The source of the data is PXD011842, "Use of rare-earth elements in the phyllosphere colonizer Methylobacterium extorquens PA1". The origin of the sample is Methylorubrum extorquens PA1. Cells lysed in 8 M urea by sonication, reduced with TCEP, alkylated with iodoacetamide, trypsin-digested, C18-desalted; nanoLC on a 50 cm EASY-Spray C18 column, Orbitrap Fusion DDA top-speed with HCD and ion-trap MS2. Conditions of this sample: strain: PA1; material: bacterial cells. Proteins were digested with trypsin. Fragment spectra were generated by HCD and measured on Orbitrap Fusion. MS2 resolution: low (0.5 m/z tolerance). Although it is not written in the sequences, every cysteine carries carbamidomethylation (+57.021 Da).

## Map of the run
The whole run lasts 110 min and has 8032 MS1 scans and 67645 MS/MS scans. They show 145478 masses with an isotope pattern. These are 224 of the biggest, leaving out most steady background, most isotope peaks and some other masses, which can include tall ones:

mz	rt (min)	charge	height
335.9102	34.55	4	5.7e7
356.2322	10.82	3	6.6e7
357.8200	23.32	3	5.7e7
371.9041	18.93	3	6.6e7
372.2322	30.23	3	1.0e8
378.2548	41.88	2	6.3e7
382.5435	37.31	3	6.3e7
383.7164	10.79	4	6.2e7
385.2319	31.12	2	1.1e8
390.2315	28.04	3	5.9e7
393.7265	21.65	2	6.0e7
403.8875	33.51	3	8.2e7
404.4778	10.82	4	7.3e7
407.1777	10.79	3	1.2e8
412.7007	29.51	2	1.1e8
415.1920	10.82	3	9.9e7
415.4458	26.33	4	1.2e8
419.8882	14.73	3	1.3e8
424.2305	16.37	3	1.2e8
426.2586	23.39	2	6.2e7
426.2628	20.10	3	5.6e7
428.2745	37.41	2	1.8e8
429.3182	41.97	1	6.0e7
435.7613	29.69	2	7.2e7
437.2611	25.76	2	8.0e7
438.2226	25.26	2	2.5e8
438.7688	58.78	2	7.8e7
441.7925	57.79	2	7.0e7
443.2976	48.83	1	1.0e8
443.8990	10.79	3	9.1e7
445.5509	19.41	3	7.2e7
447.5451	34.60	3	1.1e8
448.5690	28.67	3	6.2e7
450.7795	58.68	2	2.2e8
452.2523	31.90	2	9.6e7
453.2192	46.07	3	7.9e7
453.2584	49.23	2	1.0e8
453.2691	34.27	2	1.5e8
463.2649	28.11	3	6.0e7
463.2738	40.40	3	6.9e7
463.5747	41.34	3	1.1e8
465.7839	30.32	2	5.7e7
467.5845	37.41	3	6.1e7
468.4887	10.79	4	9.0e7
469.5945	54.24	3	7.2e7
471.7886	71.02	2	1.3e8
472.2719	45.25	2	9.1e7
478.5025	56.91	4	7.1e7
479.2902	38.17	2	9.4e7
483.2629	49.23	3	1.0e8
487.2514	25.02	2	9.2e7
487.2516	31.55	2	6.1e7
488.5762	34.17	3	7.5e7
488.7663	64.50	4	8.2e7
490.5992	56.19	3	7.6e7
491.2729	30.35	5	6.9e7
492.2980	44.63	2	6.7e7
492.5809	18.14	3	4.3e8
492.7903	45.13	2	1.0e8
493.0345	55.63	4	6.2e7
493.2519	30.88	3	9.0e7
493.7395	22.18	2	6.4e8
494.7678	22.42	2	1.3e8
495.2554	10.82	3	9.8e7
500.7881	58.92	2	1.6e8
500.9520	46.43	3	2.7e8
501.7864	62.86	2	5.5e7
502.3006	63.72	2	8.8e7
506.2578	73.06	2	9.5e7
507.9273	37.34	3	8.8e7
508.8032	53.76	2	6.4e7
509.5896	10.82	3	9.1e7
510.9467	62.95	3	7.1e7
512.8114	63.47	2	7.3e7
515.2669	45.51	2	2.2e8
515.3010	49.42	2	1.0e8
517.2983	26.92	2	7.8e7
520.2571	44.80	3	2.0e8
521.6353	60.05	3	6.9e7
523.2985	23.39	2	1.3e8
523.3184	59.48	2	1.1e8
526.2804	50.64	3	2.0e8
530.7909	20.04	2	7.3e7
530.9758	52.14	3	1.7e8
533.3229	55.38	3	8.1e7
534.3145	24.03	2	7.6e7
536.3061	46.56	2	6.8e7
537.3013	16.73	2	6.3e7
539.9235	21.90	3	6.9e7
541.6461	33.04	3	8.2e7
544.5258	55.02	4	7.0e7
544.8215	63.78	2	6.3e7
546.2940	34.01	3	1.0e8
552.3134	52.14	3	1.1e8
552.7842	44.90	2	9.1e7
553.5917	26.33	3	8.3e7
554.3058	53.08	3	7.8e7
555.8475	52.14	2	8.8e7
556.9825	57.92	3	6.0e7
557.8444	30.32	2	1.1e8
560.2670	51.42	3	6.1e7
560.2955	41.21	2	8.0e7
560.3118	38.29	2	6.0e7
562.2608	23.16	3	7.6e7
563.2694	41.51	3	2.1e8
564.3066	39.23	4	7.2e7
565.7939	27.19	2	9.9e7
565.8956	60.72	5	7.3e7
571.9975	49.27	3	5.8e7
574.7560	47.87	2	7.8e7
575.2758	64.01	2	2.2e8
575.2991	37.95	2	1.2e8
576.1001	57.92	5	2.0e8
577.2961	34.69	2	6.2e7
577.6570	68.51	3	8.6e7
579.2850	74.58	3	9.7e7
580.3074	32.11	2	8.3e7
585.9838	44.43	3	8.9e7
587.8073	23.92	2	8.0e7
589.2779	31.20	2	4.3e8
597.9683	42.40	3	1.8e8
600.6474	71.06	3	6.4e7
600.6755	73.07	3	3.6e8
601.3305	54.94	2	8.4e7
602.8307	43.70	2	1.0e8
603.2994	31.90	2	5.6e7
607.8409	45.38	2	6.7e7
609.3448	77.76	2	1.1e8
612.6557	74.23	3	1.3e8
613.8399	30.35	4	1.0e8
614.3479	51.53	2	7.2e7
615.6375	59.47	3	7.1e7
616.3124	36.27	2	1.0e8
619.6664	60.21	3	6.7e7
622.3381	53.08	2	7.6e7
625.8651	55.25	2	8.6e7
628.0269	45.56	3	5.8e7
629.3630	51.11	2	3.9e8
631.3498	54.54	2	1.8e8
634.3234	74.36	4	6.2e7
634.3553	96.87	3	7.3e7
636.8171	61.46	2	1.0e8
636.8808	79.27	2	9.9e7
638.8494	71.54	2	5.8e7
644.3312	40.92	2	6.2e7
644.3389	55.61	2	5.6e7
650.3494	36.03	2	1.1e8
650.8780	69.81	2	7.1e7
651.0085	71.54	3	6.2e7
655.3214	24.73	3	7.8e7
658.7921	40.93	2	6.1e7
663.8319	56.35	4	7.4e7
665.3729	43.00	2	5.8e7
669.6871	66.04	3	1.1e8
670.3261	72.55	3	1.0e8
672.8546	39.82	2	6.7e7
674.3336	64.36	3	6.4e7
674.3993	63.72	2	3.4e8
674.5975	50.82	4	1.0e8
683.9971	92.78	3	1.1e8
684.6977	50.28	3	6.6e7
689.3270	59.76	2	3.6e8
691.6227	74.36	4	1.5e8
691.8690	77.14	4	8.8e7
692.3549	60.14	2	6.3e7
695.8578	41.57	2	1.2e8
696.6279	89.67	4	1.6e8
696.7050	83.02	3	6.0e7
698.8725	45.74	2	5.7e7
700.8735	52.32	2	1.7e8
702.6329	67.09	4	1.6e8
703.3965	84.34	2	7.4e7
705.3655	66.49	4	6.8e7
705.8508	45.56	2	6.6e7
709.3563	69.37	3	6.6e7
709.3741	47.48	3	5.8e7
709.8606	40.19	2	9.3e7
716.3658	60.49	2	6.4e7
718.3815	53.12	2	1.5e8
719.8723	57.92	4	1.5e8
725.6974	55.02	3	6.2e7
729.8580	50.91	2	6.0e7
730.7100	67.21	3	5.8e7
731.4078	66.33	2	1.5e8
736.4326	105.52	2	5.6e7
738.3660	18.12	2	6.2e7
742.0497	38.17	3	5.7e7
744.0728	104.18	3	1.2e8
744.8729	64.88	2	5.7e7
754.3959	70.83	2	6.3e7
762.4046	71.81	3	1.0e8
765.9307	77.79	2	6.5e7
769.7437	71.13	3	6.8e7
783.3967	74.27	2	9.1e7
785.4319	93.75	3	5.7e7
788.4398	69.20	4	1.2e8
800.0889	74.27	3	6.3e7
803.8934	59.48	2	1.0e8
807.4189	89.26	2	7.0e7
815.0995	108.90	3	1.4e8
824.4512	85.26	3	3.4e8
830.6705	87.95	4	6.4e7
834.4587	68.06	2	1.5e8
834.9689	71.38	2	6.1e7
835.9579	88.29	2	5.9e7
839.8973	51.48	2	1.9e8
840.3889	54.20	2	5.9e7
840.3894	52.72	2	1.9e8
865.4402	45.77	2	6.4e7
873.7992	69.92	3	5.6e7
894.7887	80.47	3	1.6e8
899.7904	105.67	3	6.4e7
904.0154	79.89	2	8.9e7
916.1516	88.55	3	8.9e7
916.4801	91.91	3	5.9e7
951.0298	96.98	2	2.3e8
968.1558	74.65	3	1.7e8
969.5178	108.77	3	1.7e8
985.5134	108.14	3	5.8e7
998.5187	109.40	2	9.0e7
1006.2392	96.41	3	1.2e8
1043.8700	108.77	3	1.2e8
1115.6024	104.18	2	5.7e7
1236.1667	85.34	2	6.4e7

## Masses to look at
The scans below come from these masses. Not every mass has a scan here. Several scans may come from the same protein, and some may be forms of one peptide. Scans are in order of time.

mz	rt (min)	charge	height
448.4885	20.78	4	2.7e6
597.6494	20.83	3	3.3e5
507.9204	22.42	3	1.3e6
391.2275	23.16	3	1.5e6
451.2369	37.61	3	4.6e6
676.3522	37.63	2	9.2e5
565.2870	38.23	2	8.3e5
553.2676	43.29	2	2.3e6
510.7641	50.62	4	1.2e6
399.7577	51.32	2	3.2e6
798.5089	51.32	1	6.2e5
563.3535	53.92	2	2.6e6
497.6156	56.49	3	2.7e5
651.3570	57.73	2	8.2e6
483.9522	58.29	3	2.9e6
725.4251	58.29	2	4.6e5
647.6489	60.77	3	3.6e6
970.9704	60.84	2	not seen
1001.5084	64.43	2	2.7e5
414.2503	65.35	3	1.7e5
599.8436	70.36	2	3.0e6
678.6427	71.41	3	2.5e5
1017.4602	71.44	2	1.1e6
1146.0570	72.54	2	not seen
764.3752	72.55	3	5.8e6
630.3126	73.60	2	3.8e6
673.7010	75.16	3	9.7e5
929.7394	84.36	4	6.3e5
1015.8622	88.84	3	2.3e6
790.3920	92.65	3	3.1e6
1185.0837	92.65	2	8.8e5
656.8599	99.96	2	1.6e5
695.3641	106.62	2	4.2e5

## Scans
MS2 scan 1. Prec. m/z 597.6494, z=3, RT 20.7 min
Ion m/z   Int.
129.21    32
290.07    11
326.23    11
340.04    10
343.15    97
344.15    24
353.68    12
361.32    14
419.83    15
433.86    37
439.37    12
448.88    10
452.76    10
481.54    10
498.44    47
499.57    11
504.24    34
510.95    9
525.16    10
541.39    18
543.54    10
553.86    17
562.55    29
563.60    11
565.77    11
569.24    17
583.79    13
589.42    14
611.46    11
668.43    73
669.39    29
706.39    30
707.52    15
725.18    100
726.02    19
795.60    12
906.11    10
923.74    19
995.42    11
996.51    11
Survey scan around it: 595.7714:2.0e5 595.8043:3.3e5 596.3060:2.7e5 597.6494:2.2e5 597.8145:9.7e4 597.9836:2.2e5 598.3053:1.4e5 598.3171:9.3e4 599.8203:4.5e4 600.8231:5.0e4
Peaks accounted for: 343.15 (y3 +PAR), 543.54 (y9²⁺), 569.24 (b5), 706.39 (b6 +H), 353.68 (b6²⁺), 433.86 (b7²⁺ +C), 995.42 (b8 +E), 498.44 (b8²⁺), 562.55 (b9²⁺ +K), 725.18 (b12²⁺ +PID), 326.23 (y3-NH3), 541.39 (a5), 668.43 (y6 or y11²⁺), 707.52 (b6 isotope)
Candidate sequences:
1) LRDAIHCEKPIDPAR (confidence 0.90)
From: Response regulator (BK022_14300, A0A1S1P890, Methylorubrum extorquens)

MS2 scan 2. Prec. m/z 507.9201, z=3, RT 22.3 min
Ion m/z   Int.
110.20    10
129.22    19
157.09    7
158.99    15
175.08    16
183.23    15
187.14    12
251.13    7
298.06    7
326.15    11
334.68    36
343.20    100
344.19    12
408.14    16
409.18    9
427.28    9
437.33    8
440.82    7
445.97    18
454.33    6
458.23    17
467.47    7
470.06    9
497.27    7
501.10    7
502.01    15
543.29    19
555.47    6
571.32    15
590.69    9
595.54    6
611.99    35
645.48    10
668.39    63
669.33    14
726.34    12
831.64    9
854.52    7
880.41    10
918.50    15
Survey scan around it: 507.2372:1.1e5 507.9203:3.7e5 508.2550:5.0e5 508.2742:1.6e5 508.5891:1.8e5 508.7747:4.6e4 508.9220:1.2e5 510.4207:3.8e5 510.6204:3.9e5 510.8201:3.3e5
Against scan 1, the neutral mass is about 269.19 Da lighter. Shared peaks include scan 1's y3 and y9²⁺. Moved by the same mass, divided by the ion's charge: scan 1's b6 to 437.33 (b4 here), b8 to 726.34 (b6 here), b12²⁺ to 590.69 (b10²⁺ here).
Peaks accounted for: 175.08 (y1 +R), 343.20 (y3 +PA), 458.23 (y4 +D), 571.32 (y5 +I), 334.68 (y6²⁺ +P), 543.29 (y9²⁺ +CEK), 611.99 (y10²⁺ +H), 445.97 (y11³⁺ +I), 187.14 (b2 +DA), 437.33 (b4 +IH), 726.34 (b6 +CE), 854.52 (b7 +K), 590.69 (b10²⁺ +PID), 157.09 (y1-H2O), 454.33 (y8-H2O²⁺), 158.99 (a2), 668.39 (y6 or y11²⁺), 502.01 (prec-H2O³⁺), 110.20 (immonium H)
Candidate sequences:
1) DAIHCEKPIDPAR (confidence 0.99)
From: Response regulator (BK022_14300, A0A1S1P890, Methylorubrum extorquens)

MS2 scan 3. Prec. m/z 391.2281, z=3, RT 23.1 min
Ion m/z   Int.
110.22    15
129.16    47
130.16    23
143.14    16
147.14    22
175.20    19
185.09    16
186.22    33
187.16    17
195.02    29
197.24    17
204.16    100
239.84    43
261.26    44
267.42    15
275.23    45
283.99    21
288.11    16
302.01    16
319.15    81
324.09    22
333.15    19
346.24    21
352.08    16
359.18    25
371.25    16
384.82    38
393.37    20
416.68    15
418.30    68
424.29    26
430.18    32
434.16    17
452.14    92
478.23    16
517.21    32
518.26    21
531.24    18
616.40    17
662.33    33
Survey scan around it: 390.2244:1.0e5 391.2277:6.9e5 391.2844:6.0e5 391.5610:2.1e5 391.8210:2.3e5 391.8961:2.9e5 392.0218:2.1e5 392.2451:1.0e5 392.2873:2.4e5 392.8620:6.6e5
Peaks accounted for: -
Candidate sequences: unknown

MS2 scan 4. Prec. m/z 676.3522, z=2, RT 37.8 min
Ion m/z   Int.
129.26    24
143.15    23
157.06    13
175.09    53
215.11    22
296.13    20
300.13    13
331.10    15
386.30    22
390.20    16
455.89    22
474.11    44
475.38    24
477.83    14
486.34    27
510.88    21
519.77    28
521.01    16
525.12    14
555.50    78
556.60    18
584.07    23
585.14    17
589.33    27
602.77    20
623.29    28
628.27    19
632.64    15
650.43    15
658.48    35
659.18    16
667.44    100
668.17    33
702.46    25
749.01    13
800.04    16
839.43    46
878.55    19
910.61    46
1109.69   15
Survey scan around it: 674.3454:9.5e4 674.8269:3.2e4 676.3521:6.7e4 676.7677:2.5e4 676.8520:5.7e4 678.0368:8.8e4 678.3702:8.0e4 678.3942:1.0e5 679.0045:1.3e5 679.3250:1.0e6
Peaks accounted for: 175.09 (y1 +R), 474.11 (y4 +AID), 589.33 (y5 +D), 702.46 (y6 +L), 839.43 (y7 +H), 910.61 (y8 +A), 455.89 (y8²⁺), 519.77 (y9²⁺ +Q), 1109.69 (y10 +A), 555.50 (y10²⁺), 650.43 (b6), 878.55 (b8 +LD), 475.38 (b9²⁺ +A), 157.06 (y1-H2O), 386.30 (y3-NH3), 296.13 (b3-H2O), 215.11 (a2), 667.44 (prec-H2O²⁺)
Candidate sequences:
1) EIAQAHLDAIDR (confidence 0.99)
From: Glutamyl-tRNA(Gln) amidotransferase subunit A (gatA, A9W748, Methylorubrum extorquens)

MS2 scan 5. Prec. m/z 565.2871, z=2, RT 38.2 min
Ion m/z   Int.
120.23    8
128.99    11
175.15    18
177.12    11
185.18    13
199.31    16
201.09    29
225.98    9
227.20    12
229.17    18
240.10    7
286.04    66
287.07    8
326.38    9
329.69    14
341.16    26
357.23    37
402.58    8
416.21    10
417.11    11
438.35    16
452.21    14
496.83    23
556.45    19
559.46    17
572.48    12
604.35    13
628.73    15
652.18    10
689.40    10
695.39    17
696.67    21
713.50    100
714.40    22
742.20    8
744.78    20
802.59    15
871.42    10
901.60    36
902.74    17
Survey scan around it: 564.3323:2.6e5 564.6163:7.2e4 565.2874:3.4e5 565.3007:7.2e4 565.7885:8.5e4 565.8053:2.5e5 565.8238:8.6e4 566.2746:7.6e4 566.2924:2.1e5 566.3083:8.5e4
Peaks accounted for: 175.15 (y1 +R), 416.21 (y3 +IQ), 713.50 (y6 +PAE), 357.23 (y6²⁺), 901.60 (y8 +GM), 229.17 (b2 +VE), 286.04 (b3 +G), 417.11 (b4 +M), 201.09 (a2), 556.45 (prec-H2O²⁺), 902.74 (y8 isotope)
Candidate sequences:
1) VEGMPAEIQR (confidence 0.99)
From: Glutamyl-tRNA(Gln) amidotransferase subunit A (gatA, A9W748, Methylorubrum extorquens)

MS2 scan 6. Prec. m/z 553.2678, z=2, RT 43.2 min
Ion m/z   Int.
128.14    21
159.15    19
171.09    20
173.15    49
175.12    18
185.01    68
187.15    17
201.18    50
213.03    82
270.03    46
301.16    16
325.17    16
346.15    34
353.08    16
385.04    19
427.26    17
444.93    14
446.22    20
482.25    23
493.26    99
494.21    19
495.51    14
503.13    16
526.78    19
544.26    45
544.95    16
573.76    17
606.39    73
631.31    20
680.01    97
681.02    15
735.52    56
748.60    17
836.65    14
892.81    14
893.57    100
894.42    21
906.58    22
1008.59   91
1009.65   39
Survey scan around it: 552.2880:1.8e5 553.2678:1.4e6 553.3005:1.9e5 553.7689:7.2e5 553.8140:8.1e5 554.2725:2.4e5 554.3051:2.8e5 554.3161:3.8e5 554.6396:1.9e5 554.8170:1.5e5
Peaks accounted for: 175.12 (y1 +R), 346.15 (y3 +NG), 493.26 (y4 +F), 606.39 (y5 +L), 735.52 (y6 +E), 836.65 (y7 +T), 893.57 (y8 +G), 1008.59 (y9 +D), 213.03 (b2 +PD), 270.03 (b3 +G), 353.08 (b4-H2O), 482.25 (b5-H2O), 185.01 (a2), 544.26 (prec-H2O²⁺), 494.21 (y4 isotope), 894.42 (y8 isotope), 1009.65 (y9 isotope)
Candidate sequences:
1) PDGTELFNGR (confidence 0.99)
From: Response regulator (BK022_14300, A0A1S1P890, Methylorubrum extorquens)

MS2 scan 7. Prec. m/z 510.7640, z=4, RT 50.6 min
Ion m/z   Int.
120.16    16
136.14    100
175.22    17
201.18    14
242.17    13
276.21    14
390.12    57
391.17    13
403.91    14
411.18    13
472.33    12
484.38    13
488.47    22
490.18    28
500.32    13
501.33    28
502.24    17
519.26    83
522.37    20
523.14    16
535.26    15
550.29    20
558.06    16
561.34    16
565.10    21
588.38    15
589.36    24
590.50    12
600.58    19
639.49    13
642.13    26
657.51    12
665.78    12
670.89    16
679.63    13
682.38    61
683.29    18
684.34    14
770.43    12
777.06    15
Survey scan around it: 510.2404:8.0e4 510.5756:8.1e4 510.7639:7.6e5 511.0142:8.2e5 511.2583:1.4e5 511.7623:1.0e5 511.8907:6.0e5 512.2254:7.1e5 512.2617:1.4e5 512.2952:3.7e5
Peaks accounted for: 175.22 (y1 +R), 276.21 (y2 +T), 390.12 (y3 +N), 519.26 (y4 +E), 682.38 (y5 +Y), 490.18 (b4), 589.36 (b5 +V), 550.29 (b10²⁺), 501.33 (y4-H2O), 472.33 (b4-H2O), 670.89 (b13-H2O²⁺), 136.14 (immonium Y), 391.17 (y3 isotope), 590.50 (b5 isotope), 683.29 (y5 isotope)
Candidate sequences:
1) YGLRVPGKDIAGMYENTR (confidence 0.99)
From: Glutamyl-tRNA(Gln) amidotransferase subunit A (gatA, A9W748, Methylorubrum extorquens)

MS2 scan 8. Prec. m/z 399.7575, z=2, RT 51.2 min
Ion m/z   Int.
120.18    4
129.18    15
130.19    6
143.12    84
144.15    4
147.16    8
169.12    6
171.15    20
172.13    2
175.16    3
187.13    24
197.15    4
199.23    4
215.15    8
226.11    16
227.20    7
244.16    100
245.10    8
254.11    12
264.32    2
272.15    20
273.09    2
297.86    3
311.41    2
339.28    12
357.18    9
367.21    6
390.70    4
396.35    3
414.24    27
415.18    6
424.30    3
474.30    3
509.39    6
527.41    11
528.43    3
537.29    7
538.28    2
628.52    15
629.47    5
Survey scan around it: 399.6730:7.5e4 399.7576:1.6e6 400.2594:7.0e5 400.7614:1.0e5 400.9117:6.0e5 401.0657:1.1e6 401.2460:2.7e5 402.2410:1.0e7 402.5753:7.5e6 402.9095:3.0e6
Peaks accounted for: 147.16 (y1 +K), 357.18 (y3 +IP), 414.24 (y4 +G), 527.41 (y5 +I), 264.32 (y5²⁺), 628.52 (y6 +T), 171.15 (b2 +GL), 272.15 (b3 +T), 129.18 (y1-H2O), 226.11 (y2-H2O), 339.28 (y3-H2O), 509.39 (y5-H2O), 254.11 (b3-H2O), 367.21 (b4-H2O), 424.30 (b5-H2O), 537.29 (b6-H2O), 143.12 (a2), 244.16 (y2 or a3), 415.18 (y4 isotope), 528.43 (y5 isotope), 538.28 (b6-H2O isotope), 629.47 (y6 isotope)
Candidate sequences:
1) GLTIGIPK (confidence 0.99)
From: Glutamyl-tRNA(Gln) amidotransferase subunit A (gatA, A9W748, Methylorubrum extorquens)

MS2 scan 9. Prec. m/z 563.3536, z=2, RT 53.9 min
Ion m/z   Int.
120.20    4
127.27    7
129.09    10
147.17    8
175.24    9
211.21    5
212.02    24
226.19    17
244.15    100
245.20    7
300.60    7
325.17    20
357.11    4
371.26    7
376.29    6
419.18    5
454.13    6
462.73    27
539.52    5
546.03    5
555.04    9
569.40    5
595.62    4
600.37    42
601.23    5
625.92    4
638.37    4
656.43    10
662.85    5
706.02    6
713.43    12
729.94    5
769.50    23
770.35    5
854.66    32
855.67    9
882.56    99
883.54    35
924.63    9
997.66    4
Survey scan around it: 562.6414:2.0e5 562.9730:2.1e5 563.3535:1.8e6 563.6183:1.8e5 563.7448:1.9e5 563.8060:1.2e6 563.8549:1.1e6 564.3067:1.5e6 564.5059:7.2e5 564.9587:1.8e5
Peaks accounted for: 147.17 (y1 +K), 244.15 (y2 +P), 569.40 (b5), 656.43 (b6 +S), 769.50 (b7 +I), 882.56 (b8 +I), 226.19 (y2-H2O), 539.52 (y5-H2O), 638.37 (b6-H2O), 129.09 (a1 or y1-H2O), 770.35 (b7 isotope), 883.54 (b8 isotope)
Candidate sequences:
1) RLGIESIIPK (confidence 0.90)

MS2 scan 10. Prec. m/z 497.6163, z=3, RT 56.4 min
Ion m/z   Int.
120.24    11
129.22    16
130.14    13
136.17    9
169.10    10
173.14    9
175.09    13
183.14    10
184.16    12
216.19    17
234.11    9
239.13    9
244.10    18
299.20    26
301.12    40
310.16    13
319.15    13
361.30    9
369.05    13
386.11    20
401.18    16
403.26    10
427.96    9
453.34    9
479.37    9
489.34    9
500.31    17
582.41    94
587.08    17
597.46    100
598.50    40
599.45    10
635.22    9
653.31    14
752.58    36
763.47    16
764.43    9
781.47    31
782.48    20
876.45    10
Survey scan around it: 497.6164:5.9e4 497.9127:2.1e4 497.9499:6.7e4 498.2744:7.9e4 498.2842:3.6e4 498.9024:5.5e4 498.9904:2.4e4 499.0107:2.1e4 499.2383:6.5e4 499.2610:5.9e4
Peaks accounted for: 175.09 (y1 +R), 401.18 (y3 +LL), 500.31 (y4 +V), 597.46 (y5 +P), 299.20 (y5²⁺), 234.11 (b4²⁺), 653.31 (b6 +AD), 781.47 (b7 +Q), 876.45 (b8-H2O), 598.50 (y5 isotope), 782.48 (b7 isotope)
Candidate sequences:
1) EVTHADQLPVLLR (confidence 0.99)
From: Decarboxylase, Thiamine pyrophosphate-requiring (TK0001_3364, A0A2N9ARM2, Methylorubrum extorquens)

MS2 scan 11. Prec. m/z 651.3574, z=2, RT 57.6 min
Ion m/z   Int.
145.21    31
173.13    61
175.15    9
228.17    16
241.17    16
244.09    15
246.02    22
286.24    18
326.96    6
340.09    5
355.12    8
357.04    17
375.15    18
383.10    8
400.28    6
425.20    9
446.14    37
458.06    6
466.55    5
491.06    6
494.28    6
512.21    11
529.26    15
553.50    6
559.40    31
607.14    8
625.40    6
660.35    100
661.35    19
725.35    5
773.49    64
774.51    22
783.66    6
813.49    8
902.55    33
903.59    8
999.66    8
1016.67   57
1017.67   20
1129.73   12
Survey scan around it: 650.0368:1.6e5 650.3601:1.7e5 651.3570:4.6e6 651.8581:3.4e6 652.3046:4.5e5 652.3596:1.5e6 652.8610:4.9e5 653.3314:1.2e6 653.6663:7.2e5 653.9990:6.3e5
Peaks accounted for: 175.15 (y1 +R), 246.02 (y2 +A), 375.15 (y3 +E), 446.14 (y4 +A), 559.40 (y5 +L), 660.35 (y6 +T), 773.49 (y7 +L), 902.55 (y8 +E), 1016.67 (y9 +N), 1129.73 (y10 +L), 173.13 (b2 +TA), 286.24 (b3 +L), 400.28 (b4 +N), 529.26 (b5 +E), 228.17 (y2-H2O), 999.66 (y9-NH3), 383.10 (b4-NH3), 512.21 (b5-NH3), 625.40 (b6-NH3), 725.35 (b7-H2O), 145.21 (a2), 661.35 (y6 isotope), 774.51 (y7 isotope), 903.59 (y8 isotope), 1017.67 (y9 isotope)
Candidate sequences:
1) TALNELTLAEAR (confidence 0.99)
From: Glutamyl-tRNA(Gln) amidotransferase subunit A (gatA, A9W748, Methylorubrum extorquens)

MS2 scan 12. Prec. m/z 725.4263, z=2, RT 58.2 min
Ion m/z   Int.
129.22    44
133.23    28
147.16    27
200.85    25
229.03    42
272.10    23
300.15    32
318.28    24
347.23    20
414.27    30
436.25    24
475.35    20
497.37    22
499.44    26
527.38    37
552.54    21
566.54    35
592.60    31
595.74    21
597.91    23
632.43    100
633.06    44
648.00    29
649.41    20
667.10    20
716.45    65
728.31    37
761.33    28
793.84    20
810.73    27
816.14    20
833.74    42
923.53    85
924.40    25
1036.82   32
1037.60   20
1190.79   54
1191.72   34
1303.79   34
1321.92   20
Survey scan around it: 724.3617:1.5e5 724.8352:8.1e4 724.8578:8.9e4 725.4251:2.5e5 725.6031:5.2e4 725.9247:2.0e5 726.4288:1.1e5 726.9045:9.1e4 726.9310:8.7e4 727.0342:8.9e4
Peaks accounted for: 147.16 (y1 +K), 527.38 (y5), 1036.82 (y10), 632.43 (y12²⁺ +AR), 414.27 (b4), 923.53 (b9), 1190.79 (b12 +PLG), 1303.79 (b13 +I), 129.22 (y1-H2O), 716.45 (prec-H2O²⁺), 924.40 (b9 isotope), 1191.72 (b12 isotope)
Candidate sequences:
1) GEARPLEGLPLGIK (confidence 0.90)
From: Glutamyl-tRNA(Gln) amidotransferase subunit A (gatA, A9W748, Methylorubrum extorquens)

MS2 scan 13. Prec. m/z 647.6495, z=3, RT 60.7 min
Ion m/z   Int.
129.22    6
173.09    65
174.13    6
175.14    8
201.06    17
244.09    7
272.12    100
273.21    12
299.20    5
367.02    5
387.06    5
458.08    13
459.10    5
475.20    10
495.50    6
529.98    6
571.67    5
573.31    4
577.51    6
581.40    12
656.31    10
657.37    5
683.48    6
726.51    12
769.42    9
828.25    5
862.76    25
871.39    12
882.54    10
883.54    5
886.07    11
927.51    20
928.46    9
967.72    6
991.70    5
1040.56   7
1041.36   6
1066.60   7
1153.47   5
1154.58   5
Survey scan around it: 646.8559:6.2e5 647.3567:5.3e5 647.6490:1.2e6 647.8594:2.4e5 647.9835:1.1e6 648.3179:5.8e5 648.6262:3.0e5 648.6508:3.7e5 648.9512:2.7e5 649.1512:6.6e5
Peaks accounted for: 175.14 (y1 +R), 272.12 (y2 +P), 387.06 (y3 +D), 581.40 (y5 +GH), 927.51 (y9), 1040.56 (y10 +L), 1153.47 (y11 +L), 577.51 (y11²⁺), 871.39 (y16²⁺), 201.06 (b2 +TV), 862.76 (y16-NH3²⁺), 173.09 (a2), 928.46 (y9 isotope)
Candidate sequences:
1) TVQDCAILLGSMAGHDPR (confidence 0.90)
From: Glutamyl-tRNA(Gln) amidotransferase subunit A (gatA, A9W748, Methylorubrum extorquens)

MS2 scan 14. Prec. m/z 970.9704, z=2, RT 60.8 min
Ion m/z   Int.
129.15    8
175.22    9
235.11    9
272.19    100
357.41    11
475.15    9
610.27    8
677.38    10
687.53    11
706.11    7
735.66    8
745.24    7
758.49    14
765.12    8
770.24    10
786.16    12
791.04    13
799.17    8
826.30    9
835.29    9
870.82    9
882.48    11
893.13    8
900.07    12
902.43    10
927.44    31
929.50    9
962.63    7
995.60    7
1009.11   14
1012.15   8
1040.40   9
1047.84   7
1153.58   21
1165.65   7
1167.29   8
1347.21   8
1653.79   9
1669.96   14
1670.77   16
Same neutral mass as scan 13, at another charge and at about the same time. Recurring here: that scan's y1, y2, y9, y10 and y11.
Peaks accounted for: 175.22 (y1 +R), 272.19 (y2 +P), 927.44 (y9), 1040.40 (y10 +L), 1153.58 (y11 +L), 1669.96 (b16), 770.24 (b7-H2O), 1670.77 (b16 isotope)
Candidate sequences:
1) TVQDCAILLGSMAGHDPR (confidence 0.90)
From: Glutamyl-tRNA(Gln) amidotransferase subunit A (gatA, A9W748, Methylorubrum extorquens)

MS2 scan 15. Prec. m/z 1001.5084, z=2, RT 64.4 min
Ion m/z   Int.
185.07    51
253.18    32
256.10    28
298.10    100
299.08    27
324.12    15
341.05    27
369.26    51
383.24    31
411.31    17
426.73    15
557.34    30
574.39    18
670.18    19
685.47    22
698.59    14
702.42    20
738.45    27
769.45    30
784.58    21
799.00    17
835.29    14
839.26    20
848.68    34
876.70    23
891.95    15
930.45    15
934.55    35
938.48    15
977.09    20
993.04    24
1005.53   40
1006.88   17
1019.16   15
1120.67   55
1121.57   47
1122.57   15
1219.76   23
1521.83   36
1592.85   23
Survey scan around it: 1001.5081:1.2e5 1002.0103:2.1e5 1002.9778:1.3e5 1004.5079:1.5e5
Peaks accounted for: 574.39 (y5), 934.55 (y9), 1005.53 (y10 +A), 1120.67 (y11 +D), 1219.76 (y12 +V), 185.07 (b2 +LA), 298.10 (b3 +L), 411.31 (b4 +I), 256.10 (y2-H2O), 557.34 (y5-NH3), 1121.57 (y11 isotope)
Candidate sequences:
1) LALIAGDEVDASDASTQAVR (confidence 0.90)
From: Decarboxylase, Thiamine pyrophosphate-requiring (TK0001_3364, A0A2N9ARM2, Methylorubrum extorquens)

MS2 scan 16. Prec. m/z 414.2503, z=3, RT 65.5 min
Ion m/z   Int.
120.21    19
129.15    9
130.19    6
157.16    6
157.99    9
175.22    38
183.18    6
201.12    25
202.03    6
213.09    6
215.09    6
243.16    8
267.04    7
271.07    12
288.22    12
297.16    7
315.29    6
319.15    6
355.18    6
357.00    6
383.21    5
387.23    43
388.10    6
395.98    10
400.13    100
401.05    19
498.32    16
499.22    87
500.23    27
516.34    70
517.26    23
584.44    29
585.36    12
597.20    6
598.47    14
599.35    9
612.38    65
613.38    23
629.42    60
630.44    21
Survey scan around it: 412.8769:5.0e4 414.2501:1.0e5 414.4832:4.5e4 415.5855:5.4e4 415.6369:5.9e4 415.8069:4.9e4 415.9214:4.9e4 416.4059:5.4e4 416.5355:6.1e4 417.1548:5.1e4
Peaks accounted for: 175.22 (y1 +R), 288.22 (y2 +L), 387.23 (y3 +V), 516.34 (y4 +E), 629.42 (y5 +L), 315.29 (y5²⁺), 400.13 (b4), 499.22 (b5 +V), 612.38 (b6 +L), 157.16 (y1-H2O), 498.32 (y4-H2O), 383.21 (b4-NH3), 129.15 (a1), 388.10 (y3 isotope), 401.05 (b4 isotope), 500.23 (b5 isotope), 517.26 (y4 isotope), 613.38 (b6 isotope), 630.44 (y5 isotope)
Candidate sequences:
1) RGADVLLEVLR (confidence 0.98)
From: Decarboxylase, Thiamine pyrophosphate-requiring (TK0001_3364, A0A2N9ARM2, Methylorubrum extorquens)

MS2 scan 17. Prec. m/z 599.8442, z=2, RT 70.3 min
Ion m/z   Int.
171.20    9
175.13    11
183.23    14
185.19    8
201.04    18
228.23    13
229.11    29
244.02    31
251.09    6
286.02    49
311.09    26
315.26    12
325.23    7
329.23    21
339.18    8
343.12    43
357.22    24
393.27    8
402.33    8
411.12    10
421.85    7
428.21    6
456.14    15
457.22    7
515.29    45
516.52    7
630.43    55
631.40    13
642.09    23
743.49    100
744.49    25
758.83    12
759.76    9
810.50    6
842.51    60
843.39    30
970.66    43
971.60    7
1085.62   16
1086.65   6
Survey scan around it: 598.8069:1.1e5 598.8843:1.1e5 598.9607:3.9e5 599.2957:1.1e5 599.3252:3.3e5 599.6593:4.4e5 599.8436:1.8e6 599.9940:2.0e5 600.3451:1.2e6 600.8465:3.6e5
Peaks accounted for: 175.13 (y1 +R), 402.33 (y3 +NL), 515.29 (y4 +I), 630.43 (y5 +D), 743.49 (y6 +L), 842.51 (y7 +V), 421.85 (y7²⁺), 970.66 (y9 +GA), 1085.62 (y10 +D), 229.11 (b2 +ID), 286.02 (b3 +G), 357.22 (b4 +A), 456.14 (b5 +V), 339.18 (b4-H2O), 201.04 (a2), 329.23 (a4), 428.21 (a5), 631.40 (y5 isotope), 744.49 (y6 isotope), 843.39 (y7 isotope), 971.60 (y9 isotope), 1086.65 (y10 isotope)
Candidate sequences:
1) IDGAVLDINLR (confidence 0.99)
From: Response regulator (BK022_14300, A0A1S1P890, Methylorubrum extorquens)

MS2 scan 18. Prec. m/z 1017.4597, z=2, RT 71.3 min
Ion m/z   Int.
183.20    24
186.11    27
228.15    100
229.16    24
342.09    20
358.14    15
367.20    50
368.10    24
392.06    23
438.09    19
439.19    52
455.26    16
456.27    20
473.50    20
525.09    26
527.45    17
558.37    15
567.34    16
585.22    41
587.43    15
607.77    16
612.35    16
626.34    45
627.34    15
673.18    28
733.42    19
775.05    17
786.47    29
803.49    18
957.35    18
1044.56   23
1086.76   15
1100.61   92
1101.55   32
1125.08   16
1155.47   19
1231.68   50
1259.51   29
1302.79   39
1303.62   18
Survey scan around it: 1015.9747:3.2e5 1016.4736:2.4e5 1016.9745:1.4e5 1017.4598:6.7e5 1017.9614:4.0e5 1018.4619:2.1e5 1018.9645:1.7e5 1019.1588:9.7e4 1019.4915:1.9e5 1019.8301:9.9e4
Peaks accounted for: 367.20 (y3 +YGK), 525.09 (y5 +SA), 626.34 (y6 +T), 1100.61 (y11), 1231.68 (y12 +M), 1302.79 (y13 +A), 228.15 (b2 +LN), 456.27 (b4 +LD), 585.22 (b5 +E), 803.49 (b7 +FA), 186.11 (y2-H2O), 439.19 (b4-NH3), 567.34 (b5-H2O), 786.47 (b7-NH3), 438.09 (y4 or b4-H2O), 627.34 (y6 isotope), 1101.55 (y11 isotope), 1303.62 (y13 isotope)
Candidate sequences:
1) LNLDEFAMGSSNETSAYGK (confidence 0.99)
From: Glutamyl-tRNA(Gln) amidotransferase subunit A (gatA, A9W748, Methylorubrum extorquens)

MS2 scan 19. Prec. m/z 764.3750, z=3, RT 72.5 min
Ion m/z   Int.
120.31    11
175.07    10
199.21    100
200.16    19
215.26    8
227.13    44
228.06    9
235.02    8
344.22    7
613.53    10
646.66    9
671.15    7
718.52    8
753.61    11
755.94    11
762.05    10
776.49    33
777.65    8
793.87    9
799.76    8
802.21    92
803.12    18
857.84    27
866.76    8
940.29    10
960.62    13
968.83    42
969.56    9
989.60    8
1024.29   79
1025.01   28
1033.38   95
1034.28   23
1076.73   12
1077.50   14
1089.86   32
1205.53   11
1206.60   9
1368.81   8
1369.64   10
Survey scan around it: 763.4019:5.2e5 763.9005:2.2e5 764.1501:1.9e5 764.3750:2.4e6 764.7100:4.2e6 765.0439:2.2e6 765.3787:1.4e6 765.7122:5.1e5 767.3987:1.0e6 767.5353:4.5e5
Peaks accounted for: 175.07 (y1 +R), 776.49 (y6), 989.60 (y8 +NV), 1205.53 (y10 +ES), 1368.81 (y11 +Y), 753.61 (y12²⁺ +H), 866.76 (y14²⁺ +EP), 940.29 (y15²⁺ +F), 968.83 (y16²⁺ +G), 1033.38 (y17²⁺ +E), 1089.86 (y18²⁺ +L), 227.13 (b2 +IL), 344.22 (y2-NH3), 199.21 (a2), 802.21 (y13²⁺ or b14²⁺), 857.84 (y14-NH3²⁺ or y14-H2O²⁺), 777.65 (y6 isotope), 1206.60 (y10 isotope)
Candidate sequences:
1) ILEGFEPHYESNVSSQLWR (confidence 0.99)
From: Glutamyl-tRNA(Gln) amidotransferase subunit A (gatA, A9W748, Methylorubrum extorquens)

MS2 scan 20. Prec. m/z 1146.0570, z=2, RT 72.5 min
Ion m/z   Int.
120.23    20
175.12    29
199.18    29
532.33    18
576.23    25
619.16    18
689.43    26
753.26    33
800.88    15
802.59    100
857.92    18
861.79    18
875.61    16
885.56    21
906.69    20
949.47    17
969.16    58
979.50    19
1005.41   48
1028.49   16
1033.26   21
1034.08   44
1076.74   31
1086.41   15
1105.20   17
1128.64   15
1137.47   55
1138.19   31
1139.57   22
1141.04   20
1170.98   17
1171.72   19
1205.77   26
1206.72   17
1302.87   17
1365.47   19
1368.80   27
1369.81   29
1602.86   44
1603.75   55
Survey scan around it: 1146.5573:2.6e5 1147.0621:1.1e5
The same neutral mass as scan 19, at another charge and at about the same time. Shared peaks include that scan's y1, y10, y11, y12²⁺ and y17²⁺.
Peaks accounted for: 175.12 (y1 +R), 875.61 (y7), 1076.74 (y9 +SN), 1205.77 (y10 +E), 1368.80 (y11 +Y), 753.26 (y12²⁺ +H), 1602.86 (y13 +P), 1033.26 (y17²⁺), 199.18 (a2), 532.33 (a5), 689.43 (y5 or b6), 1137.47 (prec-H2O²⁺), 120.23 (immonium F), 1206.72 (y10 isotope), 1369.81 (y11 isotope), 1603.75 (y13 isotope)
Candidate sequences:
1) ILEGFEPHYESNVSSQLWR (confidence 0.99)
From: Glutamyl-tRNA(Gln) amidotransferase subunit A (gatA, A9W748, Methylorubrum extorquens)

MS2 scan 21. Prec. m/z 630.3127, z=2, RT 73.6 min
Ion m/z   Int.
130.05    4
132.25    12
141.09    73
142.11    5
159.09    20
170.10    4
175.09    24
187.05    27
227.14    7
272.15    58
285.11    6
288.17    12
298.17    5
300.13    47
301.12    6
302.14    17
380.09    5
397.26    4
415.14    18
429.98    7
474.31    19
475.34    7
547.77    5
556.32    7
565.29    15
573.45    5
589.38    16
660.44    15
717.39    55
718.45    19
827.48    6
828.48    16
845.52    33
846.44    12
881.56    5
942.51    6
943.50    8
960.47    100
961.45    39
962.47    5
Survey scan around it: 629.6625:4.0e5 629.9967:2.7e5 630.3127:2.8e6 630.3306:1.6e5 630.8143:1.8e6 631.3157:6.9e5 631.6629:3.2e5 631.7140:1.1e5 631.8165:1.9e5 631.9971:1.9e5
Peaks accounted for: 175.09 (y1 +R), 288.17 (y2 +L), 474.31 (y3 +W), 589.38 (y4 +D), 660.44 (y5 +A), 717.39 (y6 +G), 845.52 (y7 +Q), 960.47 (y8 +D), 300.13 (b2 +LW), 415.14 (b3 +D), 827.48 (y7-H2O), 828.48 (y7-NH3), 942.51 (y8-H2O), 943.50 (y8-NH3), 397.26 (b3-H2O), 272.15 (a2), 159.09 (immonium W), 475.34 (y3 isotope), 718.45 (y6 isotope), 846.44 (y7 isotope), 961.45 (y8 isotope)
Candidate sequences:
1) LWDQGADWLR (confidence 0.99)
From: Glutamyl-tRNA(Gln) amidotransferase subunit A (gatA, A9W748, Methylorubrum extorquens)

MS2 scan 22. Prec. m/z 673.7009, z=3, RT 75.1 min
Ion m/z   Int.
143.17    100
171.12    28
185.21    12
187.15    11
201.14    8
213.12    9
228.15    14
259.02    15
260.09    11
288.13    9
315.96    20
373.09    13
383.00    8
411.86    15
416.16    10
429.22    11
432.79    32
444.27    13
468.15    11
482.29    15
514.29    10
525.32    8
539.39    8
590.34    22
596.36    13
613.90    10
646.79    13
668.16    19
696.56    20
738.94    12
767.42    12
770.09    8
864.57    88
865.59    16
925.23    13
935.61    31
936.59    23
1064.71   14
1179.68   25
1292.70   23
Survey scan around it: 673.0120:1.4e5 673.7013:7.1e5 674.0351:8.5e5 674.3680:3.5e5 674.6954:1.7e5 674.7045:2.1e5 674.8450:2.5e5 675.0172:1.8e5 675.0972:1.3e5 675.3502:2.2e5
Peaks accounted for: 288.13 (y2 +LR), 213.12 (y3²⁺ +H), 482.29 (y4 +G), 696.56 (y6 +TL), 767.42 (y7 +A), 864.57 (y8 +P), 432.79 (y8²⁺), 935.61 (y9 +A), 1064.71 (y10 +E), 1179.68 (y11 +D), 590.34 (y11²⁺), 1292.70 (y12 +I), 646.79 (y12²⁺), 738.94 (y14²⁺ +AI), 925.23 (y18²⁺), 171.12 (b2 +AV), 228.15 (b3 +G), 525.32 (b6-H2O), 596.36 (b7-H2O), 143.17 (a2), 865.59 (y8 isotope), 936.59 (y9 isotope)
Candidate sequences:
1) AVGSDIAIIDEAPATLGHLR (confidence 0.99)
From: Decarboxylase, Thiamine pyrophosphate-requiring (TK0001_3364, A0A2N9ARM2, Methylorubrum extorquens)

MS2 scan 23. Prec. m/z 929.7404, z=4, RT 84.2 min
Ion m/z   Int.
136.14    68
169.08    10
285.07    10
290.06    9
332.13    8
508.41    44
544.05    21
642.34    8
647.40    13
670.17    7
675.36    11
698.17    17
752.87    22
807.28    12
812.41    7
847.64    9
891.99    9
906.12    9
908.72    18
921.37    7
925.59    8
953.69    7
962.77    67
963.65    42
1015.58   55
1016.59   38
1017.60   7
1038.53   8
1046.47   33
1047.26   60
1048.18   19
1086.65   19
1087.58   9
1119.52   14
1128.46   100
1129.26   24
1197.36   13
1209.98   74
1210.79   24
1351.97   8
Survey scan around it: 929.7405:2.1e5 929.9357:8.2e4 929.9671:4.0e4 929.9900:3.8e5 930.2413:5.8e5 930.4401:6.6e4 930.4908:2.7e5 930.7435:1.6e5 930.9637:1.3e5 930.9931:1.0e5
Peaks accounted for: 647.40 (y6), 847.64 (y8 +EA), 1015.58 (y10 +PA), 508.41 (y10²⁺), 1086.65 (y11 +A), 544.05 (y11²⁺), 906.12 (b17²⁺), 962.77 (b18²⁺ +L), 642.34 (b18³⁺), 1046.47 (b20²⁺ +PA), 698.17 (b20³⁺), 1128.46 (b21²⁺ +Y), 752.87 (b21³⁺), 1209.98 (b22²⁺ +Y), 1119.52 (b21-H2O²⁺ or b21-NH3²⁺), 925.59 (prec-H2O⁴⁺), 136.14 (immonium Y), 1016.59 (y10 isotope), 1087.58 (y11 isotope)
Candidate sequences:
1) EAGATIKEISLPHTQYALPAYYIVAPAEASSNLAR (confidence 0.90)
From: Glutamyl-tRNA(Gln) amidotransferase subunit A (gatA, A9W748, Methylorubrum extorquens)

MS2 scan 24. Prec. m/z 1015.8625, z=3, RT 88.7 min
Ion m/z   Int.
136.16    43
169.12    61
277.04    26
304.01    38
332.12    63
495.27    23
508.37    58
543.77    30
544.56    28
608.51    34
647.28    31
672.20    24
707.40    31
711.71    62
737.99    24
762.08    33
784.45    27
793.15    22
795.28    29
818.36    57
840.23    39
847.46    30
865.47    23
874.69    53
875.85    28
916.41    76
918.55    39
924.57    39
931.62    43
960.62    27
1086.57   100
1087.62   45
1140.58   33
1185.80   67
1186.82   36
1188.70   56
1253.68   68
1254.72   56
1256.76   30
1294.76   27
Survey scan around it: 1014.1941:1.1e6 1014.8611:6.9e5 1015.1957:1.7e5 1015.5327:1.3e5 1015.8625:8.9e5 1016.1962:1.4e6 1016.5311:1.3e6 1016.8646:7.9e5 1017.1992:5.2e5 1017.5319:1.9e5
Relative to scan 23, the neutral mass is about 670.37 Da lighter. Shared peaks include scan 23's y6, y8, y10²⁺, y11 and y11²⁺. Shifted by that mass, divided by the ion's charge: that scan's b20²⁺ to 711.71 (b13²⁺ here), b21²⁺ to 793.15 (b14²⁺ here), b22²⁺ to 874.69 (b15²⁺ here).
Peaks accounted for: 647.28 (y6), 847.46 (y8 +EA), 918.55 (y9 +A), 508.37 (y10²⁺ +P), 1086.57 (y11 +A), 543.77 (y11²⁺), 1140.58 (b10), 711.71 (b13²⁺ +LPA), 793.15 (b14²⁺ +Y), 874.69 (b15²⁺ +Y), 865.47 (b15-H2O²⁺), 1253.68 (b11 or y23²⁺), 136.16 (immonium Y), 1087.62 (y11 isotope)
Candidate sequences:
1) EISLPHTQYALPAYYIVAPAEASSNLAR (confidence 0.90)
From: Glutamyl-tRNA(Gln) amidotransferase subunit A (gatA, A9W748, Methylorubrum extorquens)

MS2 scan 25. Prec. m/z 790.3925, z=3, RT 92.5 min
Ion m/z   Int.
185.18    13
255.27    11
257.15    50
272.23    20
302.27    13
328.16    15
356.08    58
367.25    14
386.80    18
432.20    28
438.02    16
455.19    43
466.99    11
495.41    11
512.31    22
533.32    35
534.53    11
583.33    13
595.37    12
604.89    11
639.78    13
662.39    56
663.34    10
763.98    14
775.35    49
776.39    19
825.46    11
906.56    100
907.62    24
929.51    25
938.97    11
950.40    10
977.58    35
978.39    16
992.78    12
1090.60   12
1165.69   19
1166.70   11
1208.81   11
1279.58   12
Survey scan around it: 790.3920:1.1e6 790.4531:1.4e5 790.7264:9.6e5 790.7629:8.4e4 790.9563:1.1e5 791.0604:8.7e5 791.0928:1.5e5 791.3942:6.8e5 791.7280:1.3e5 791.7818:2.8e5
Peaks accounted for: 272.23 (y2 +PR), 432.20 (y3 +C), 533.32 (y4 +T), 662.39 (y5 +E), 775.35 (y6 +I), 906.56 (y7 +M), 977.58 (y8 +A), 1090.60 (y9 +L), 929.51 (y17²⁺), 257.15 (b3 +GAQ), 356.08 (b4 +V), 455.19 (b5 +V), 512.31 (b6 +G), 1208.81 (b13), 604.89 (b13²⁺), 1279.58 (b14 +A), 255.27 (y2-NH3), 495.41 (b6-NH3), 328.16 (a4), 663.34 (y5 isotope), 776.39 (y6 isotope), 907.62 (y7 isotope), 978.39 (y8 isotope)
Candidate sequences:
1) GAQVVGPVGNVDDALAMIETCPR (confidence 0.99)
From: Response regulator (BK022_14300, A0A1S1P890, Methylorubrum extorquens)

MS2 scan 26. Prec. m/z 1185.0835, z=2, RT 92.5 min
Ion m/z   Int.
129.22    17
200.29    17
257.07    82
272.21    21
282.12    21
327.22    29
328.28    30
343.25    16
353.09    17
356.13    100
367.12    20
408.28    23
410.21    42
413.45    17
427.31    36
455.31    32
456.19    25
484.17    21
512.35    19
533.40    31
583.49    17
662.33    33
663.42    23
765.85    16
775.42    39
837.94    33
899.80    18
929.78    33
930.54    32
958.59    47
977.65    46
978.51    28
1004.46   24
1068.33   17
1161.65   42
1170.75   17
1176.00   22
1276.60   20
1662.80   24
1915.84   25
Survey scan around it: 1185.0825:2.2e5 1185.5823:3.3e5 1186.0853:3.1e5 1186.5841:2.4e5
The same neutral mass as scan 25, at another charge and at about the same time. Shared peaks include that scan's b5, b6, y2, y4, y5, y6, y8 and y17²⁺.
Peaks accounted for: 272.21 (y2 +PR), 533.40 (y4 +TC), 662.33 (y5 +E), 775.42 (y6 +I), 977.65 (y8 +AM), 1161.65 (y10 +AL), 1276.60 (y11 +D), 929.78 (y17²⁺), 129.22 (b2 +GA), 257.07 (b3 +Q), 356.13 (b4 +V), 455.31 (b5 +V), 512.35 (b6 +G), 328.28 (a4), 427.31 (a5), 484.17 (a6), 1176.00 (prec-H2O²⁺)
Candidate sequences:
1) GAQVVGPVGNVDDALAMIETCPR (confidence 0.99)
From: Response regulator (BK022_14300, A0A1S1P890, Methylorubrum extorquens)

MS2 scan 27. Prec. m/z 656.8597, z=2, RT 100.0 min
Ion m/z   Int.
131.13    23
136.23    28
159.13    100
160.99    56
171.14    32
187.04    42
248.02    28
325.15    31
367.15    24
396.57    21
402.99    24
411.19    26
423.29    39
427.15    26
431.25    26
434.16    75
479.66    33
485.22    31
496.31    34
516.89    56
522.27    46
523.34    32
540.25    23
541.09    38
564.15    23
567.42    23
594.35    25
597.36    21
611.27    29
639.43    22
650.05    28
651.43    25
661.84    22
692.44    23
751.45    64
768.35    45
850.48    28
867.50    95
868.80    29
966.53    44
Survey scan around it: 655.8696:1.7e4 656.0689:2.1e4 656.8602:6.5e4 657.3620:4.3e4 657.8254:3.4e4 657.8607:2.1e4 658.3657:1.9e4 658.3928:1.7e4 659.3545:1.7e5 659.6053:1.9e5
Peaks accounted for: 160.99 (y2 +AA), 248.02 (y3 +S), 427.15 (b5), 540.25 (b6 +L), 639.43 (b7 +V), 768.35 (b8 +E), 867.50 (b9 +V), 966.53 (b10 +V), 522.27 (b6-H2O), 850.48 (b9-NH3)
Candidate sequences:
1) SGAPNLVEVVVSAA (confidence 0.99)
From: Decarboxylase, Thiamine pyrophosphate-requiring (TK0001_3364, A0A2N9ARM2, Methylorubrum extorquens)

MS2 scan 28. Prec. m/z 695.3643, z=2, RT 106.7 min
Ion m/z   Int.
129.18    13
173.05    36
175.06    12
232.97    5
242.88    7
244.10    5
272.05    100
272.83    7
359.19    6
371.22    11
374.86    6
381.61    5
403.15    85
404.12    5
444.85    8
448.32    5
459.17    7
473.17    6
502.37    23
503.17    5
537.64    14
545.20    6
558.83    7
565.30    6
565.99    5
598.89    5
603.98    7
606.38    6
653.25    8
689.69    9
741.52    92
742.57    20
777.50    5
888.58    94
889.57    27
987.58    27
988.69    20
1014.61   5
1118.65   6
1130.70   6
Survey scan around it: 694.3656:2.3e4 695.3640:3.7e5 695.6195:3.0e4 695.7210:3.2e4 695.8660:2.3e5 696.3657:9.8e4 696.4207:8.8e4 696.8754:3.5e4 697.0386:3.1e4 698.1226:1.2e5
Peaks accounted for: 175.06 (y1 +R), 359.19 (y3 +AL), 545.20 (y5 +AD), 741.52 (y7 +PV), 371.22 (y7²⁺), 888.58 (y8 +F), 444.85 (y8²⁺), 987.58 (y9 +V), 1118.65 (y10 +M), 173.05 (b1 +[+43.0058]-E), 272.05 (b2 +V), 403.15 (b3 +M), 502.37 (b4 +V), 404.12 (b3 isotope), 742.57 (y7 isotope), 889.57 (y8 isotope), 988.69 (y9 isotope)
Candidate sequences:
1) [+43.0058]-EVMVFPVADALR (confidence 0.90)
From: Response regulator (BK022_14300, A0A1S1P890, Methylorubrum extorquens)

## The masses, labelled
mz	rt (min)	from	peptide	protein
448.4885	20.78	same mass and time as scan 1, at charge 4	LRDAIHCEKPIDPAR	Response regulator (A0A1S1P890)
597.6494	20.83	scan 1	LRDAIHCEKPIDPAR	Response regulator (A0A1S1P890)
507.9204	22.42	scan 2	DAIHCEKPIDPAR	Response regulator (A0A1S1P890)
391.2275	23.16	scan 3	unlabelled	-
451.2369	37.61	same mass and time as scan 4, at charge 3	EIAQAHLDAIDR	gatA
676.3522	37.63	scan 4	EIAQAHLDAIDR	gatA
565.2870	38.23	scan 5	VEGMPAEIQR	gatA
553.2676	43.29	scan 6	PDGTELFNGR	Response regulator (A0A1S1P890)
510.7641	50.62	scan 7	YGLRVPGKDIAGMYENTR	gatA
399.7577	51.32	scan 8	GLTIGIPK	gatA
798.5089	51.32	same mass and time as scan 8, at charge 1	GLTIGIPK	gatA
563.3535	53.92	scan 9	RLGIESIIPK	-
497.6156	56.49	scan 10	EVTHADQLPVLLR	Decarboxylase, Thiamine pyrophosphate-requiring (A0A2N9ARM2)
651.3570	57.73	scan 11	TALNELTLAEAR	gatA
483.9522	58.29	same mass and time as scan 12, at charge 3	GEARPLEGLPLGIK	gatA
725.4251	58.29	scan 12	GEARPLEGLPLGIK	gatA
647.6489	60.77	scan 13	TVQDCAILLGSMAGHDPR	gatA
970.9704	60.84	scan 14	TVQDCAILLGSMAGHDPR	gatA
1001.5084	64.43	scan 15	LALIAGDEVDASDASTQAVR	Decarboxylase, Thiamine pyrophosphate-requiring (A0A2N9ARM2)
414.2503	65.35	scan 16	RGADVLLEVLR	Decarboxylase, Thiamine pyrophosphate-requiring (A0A2N9ARM2)
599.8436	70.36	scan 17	IDGAVLDINLR	Response regulator (A0A1S1P890)
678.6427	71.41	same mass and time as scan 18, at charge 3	LNLDEFAMGSSNETSAYGK	gatA
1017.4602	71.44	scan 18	LNLDEFAMGSSNETSAYGK	gatA
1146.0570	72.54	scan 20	ILEGFEPHYESNVSSQLWR	gatA
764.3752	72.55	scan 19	ILEGFEPHYESNVSSQLWR	gatA
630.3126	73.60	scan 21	LWDQGADWLR	gatA
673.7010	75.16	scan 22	AVGSDIAIIDEAPATLGHLR	Decarboxylase, Thiamine pyrophosphate-requiring (A0A2N9ARM2)
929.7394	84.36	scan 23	EAGATIKEISLPHTQYALPAYYIVAPAEASSNLAR	gatA
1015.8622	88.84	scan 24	EISLPHTQYALPAYYIVAPAEASSNLAR	gatA
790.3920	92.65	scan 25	GAQVVGPVGNVDDALAMIETCPR	Response regulator (A0A1S1P890)
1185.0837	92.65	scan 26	GAQVVGPVGNVDDALAMIETCPR	Response regulator (A0A1S1P890)
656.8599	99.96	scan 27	SGAPNLVEVVVSAA	Decarboxylase, Thiamine pyrophosphate-requiring (A0A2N9ARM2)
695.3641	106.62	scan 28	[+43.0058]-EVMVFPVADALR	Response regulator (A0A1S1P890)

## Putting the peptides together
- Scans 1, 2, 6, 17, 25, 26 and 28: 6 peptides of Response regulator (BK022_14300, A0A1S1P890, Methylorubrum extorquens). These scans cover residues 2-11, 34-79 and 100-114 of its 126 residues.
- Scans 4, 5, 7, 8, 11, 12, 13, 14, 18, 19, 20, 21, 23 and 24: 12 peptides of Glutamyl-tRNA(Gln) amidotransferase subunit A (gatA, A9W748, Methylorubrum extorquens). These scans cover residues 2-13, 25-36, 65-78, 94-112, 121-139, 223-240, 262-269, 273-327 and 333-350 of its 493 residues.
- Scans 10, 15, 16, 22 and 27: 5 peptides of Decarboxylase, Thiamine pyrophosphate-requiring (TK0001_3364, A0A2N9ARM2, Methylorubrum extorquens). These scans cover residues 54-64, 180-192, 253-272, 434-453 and 590-603 of its 603 residues.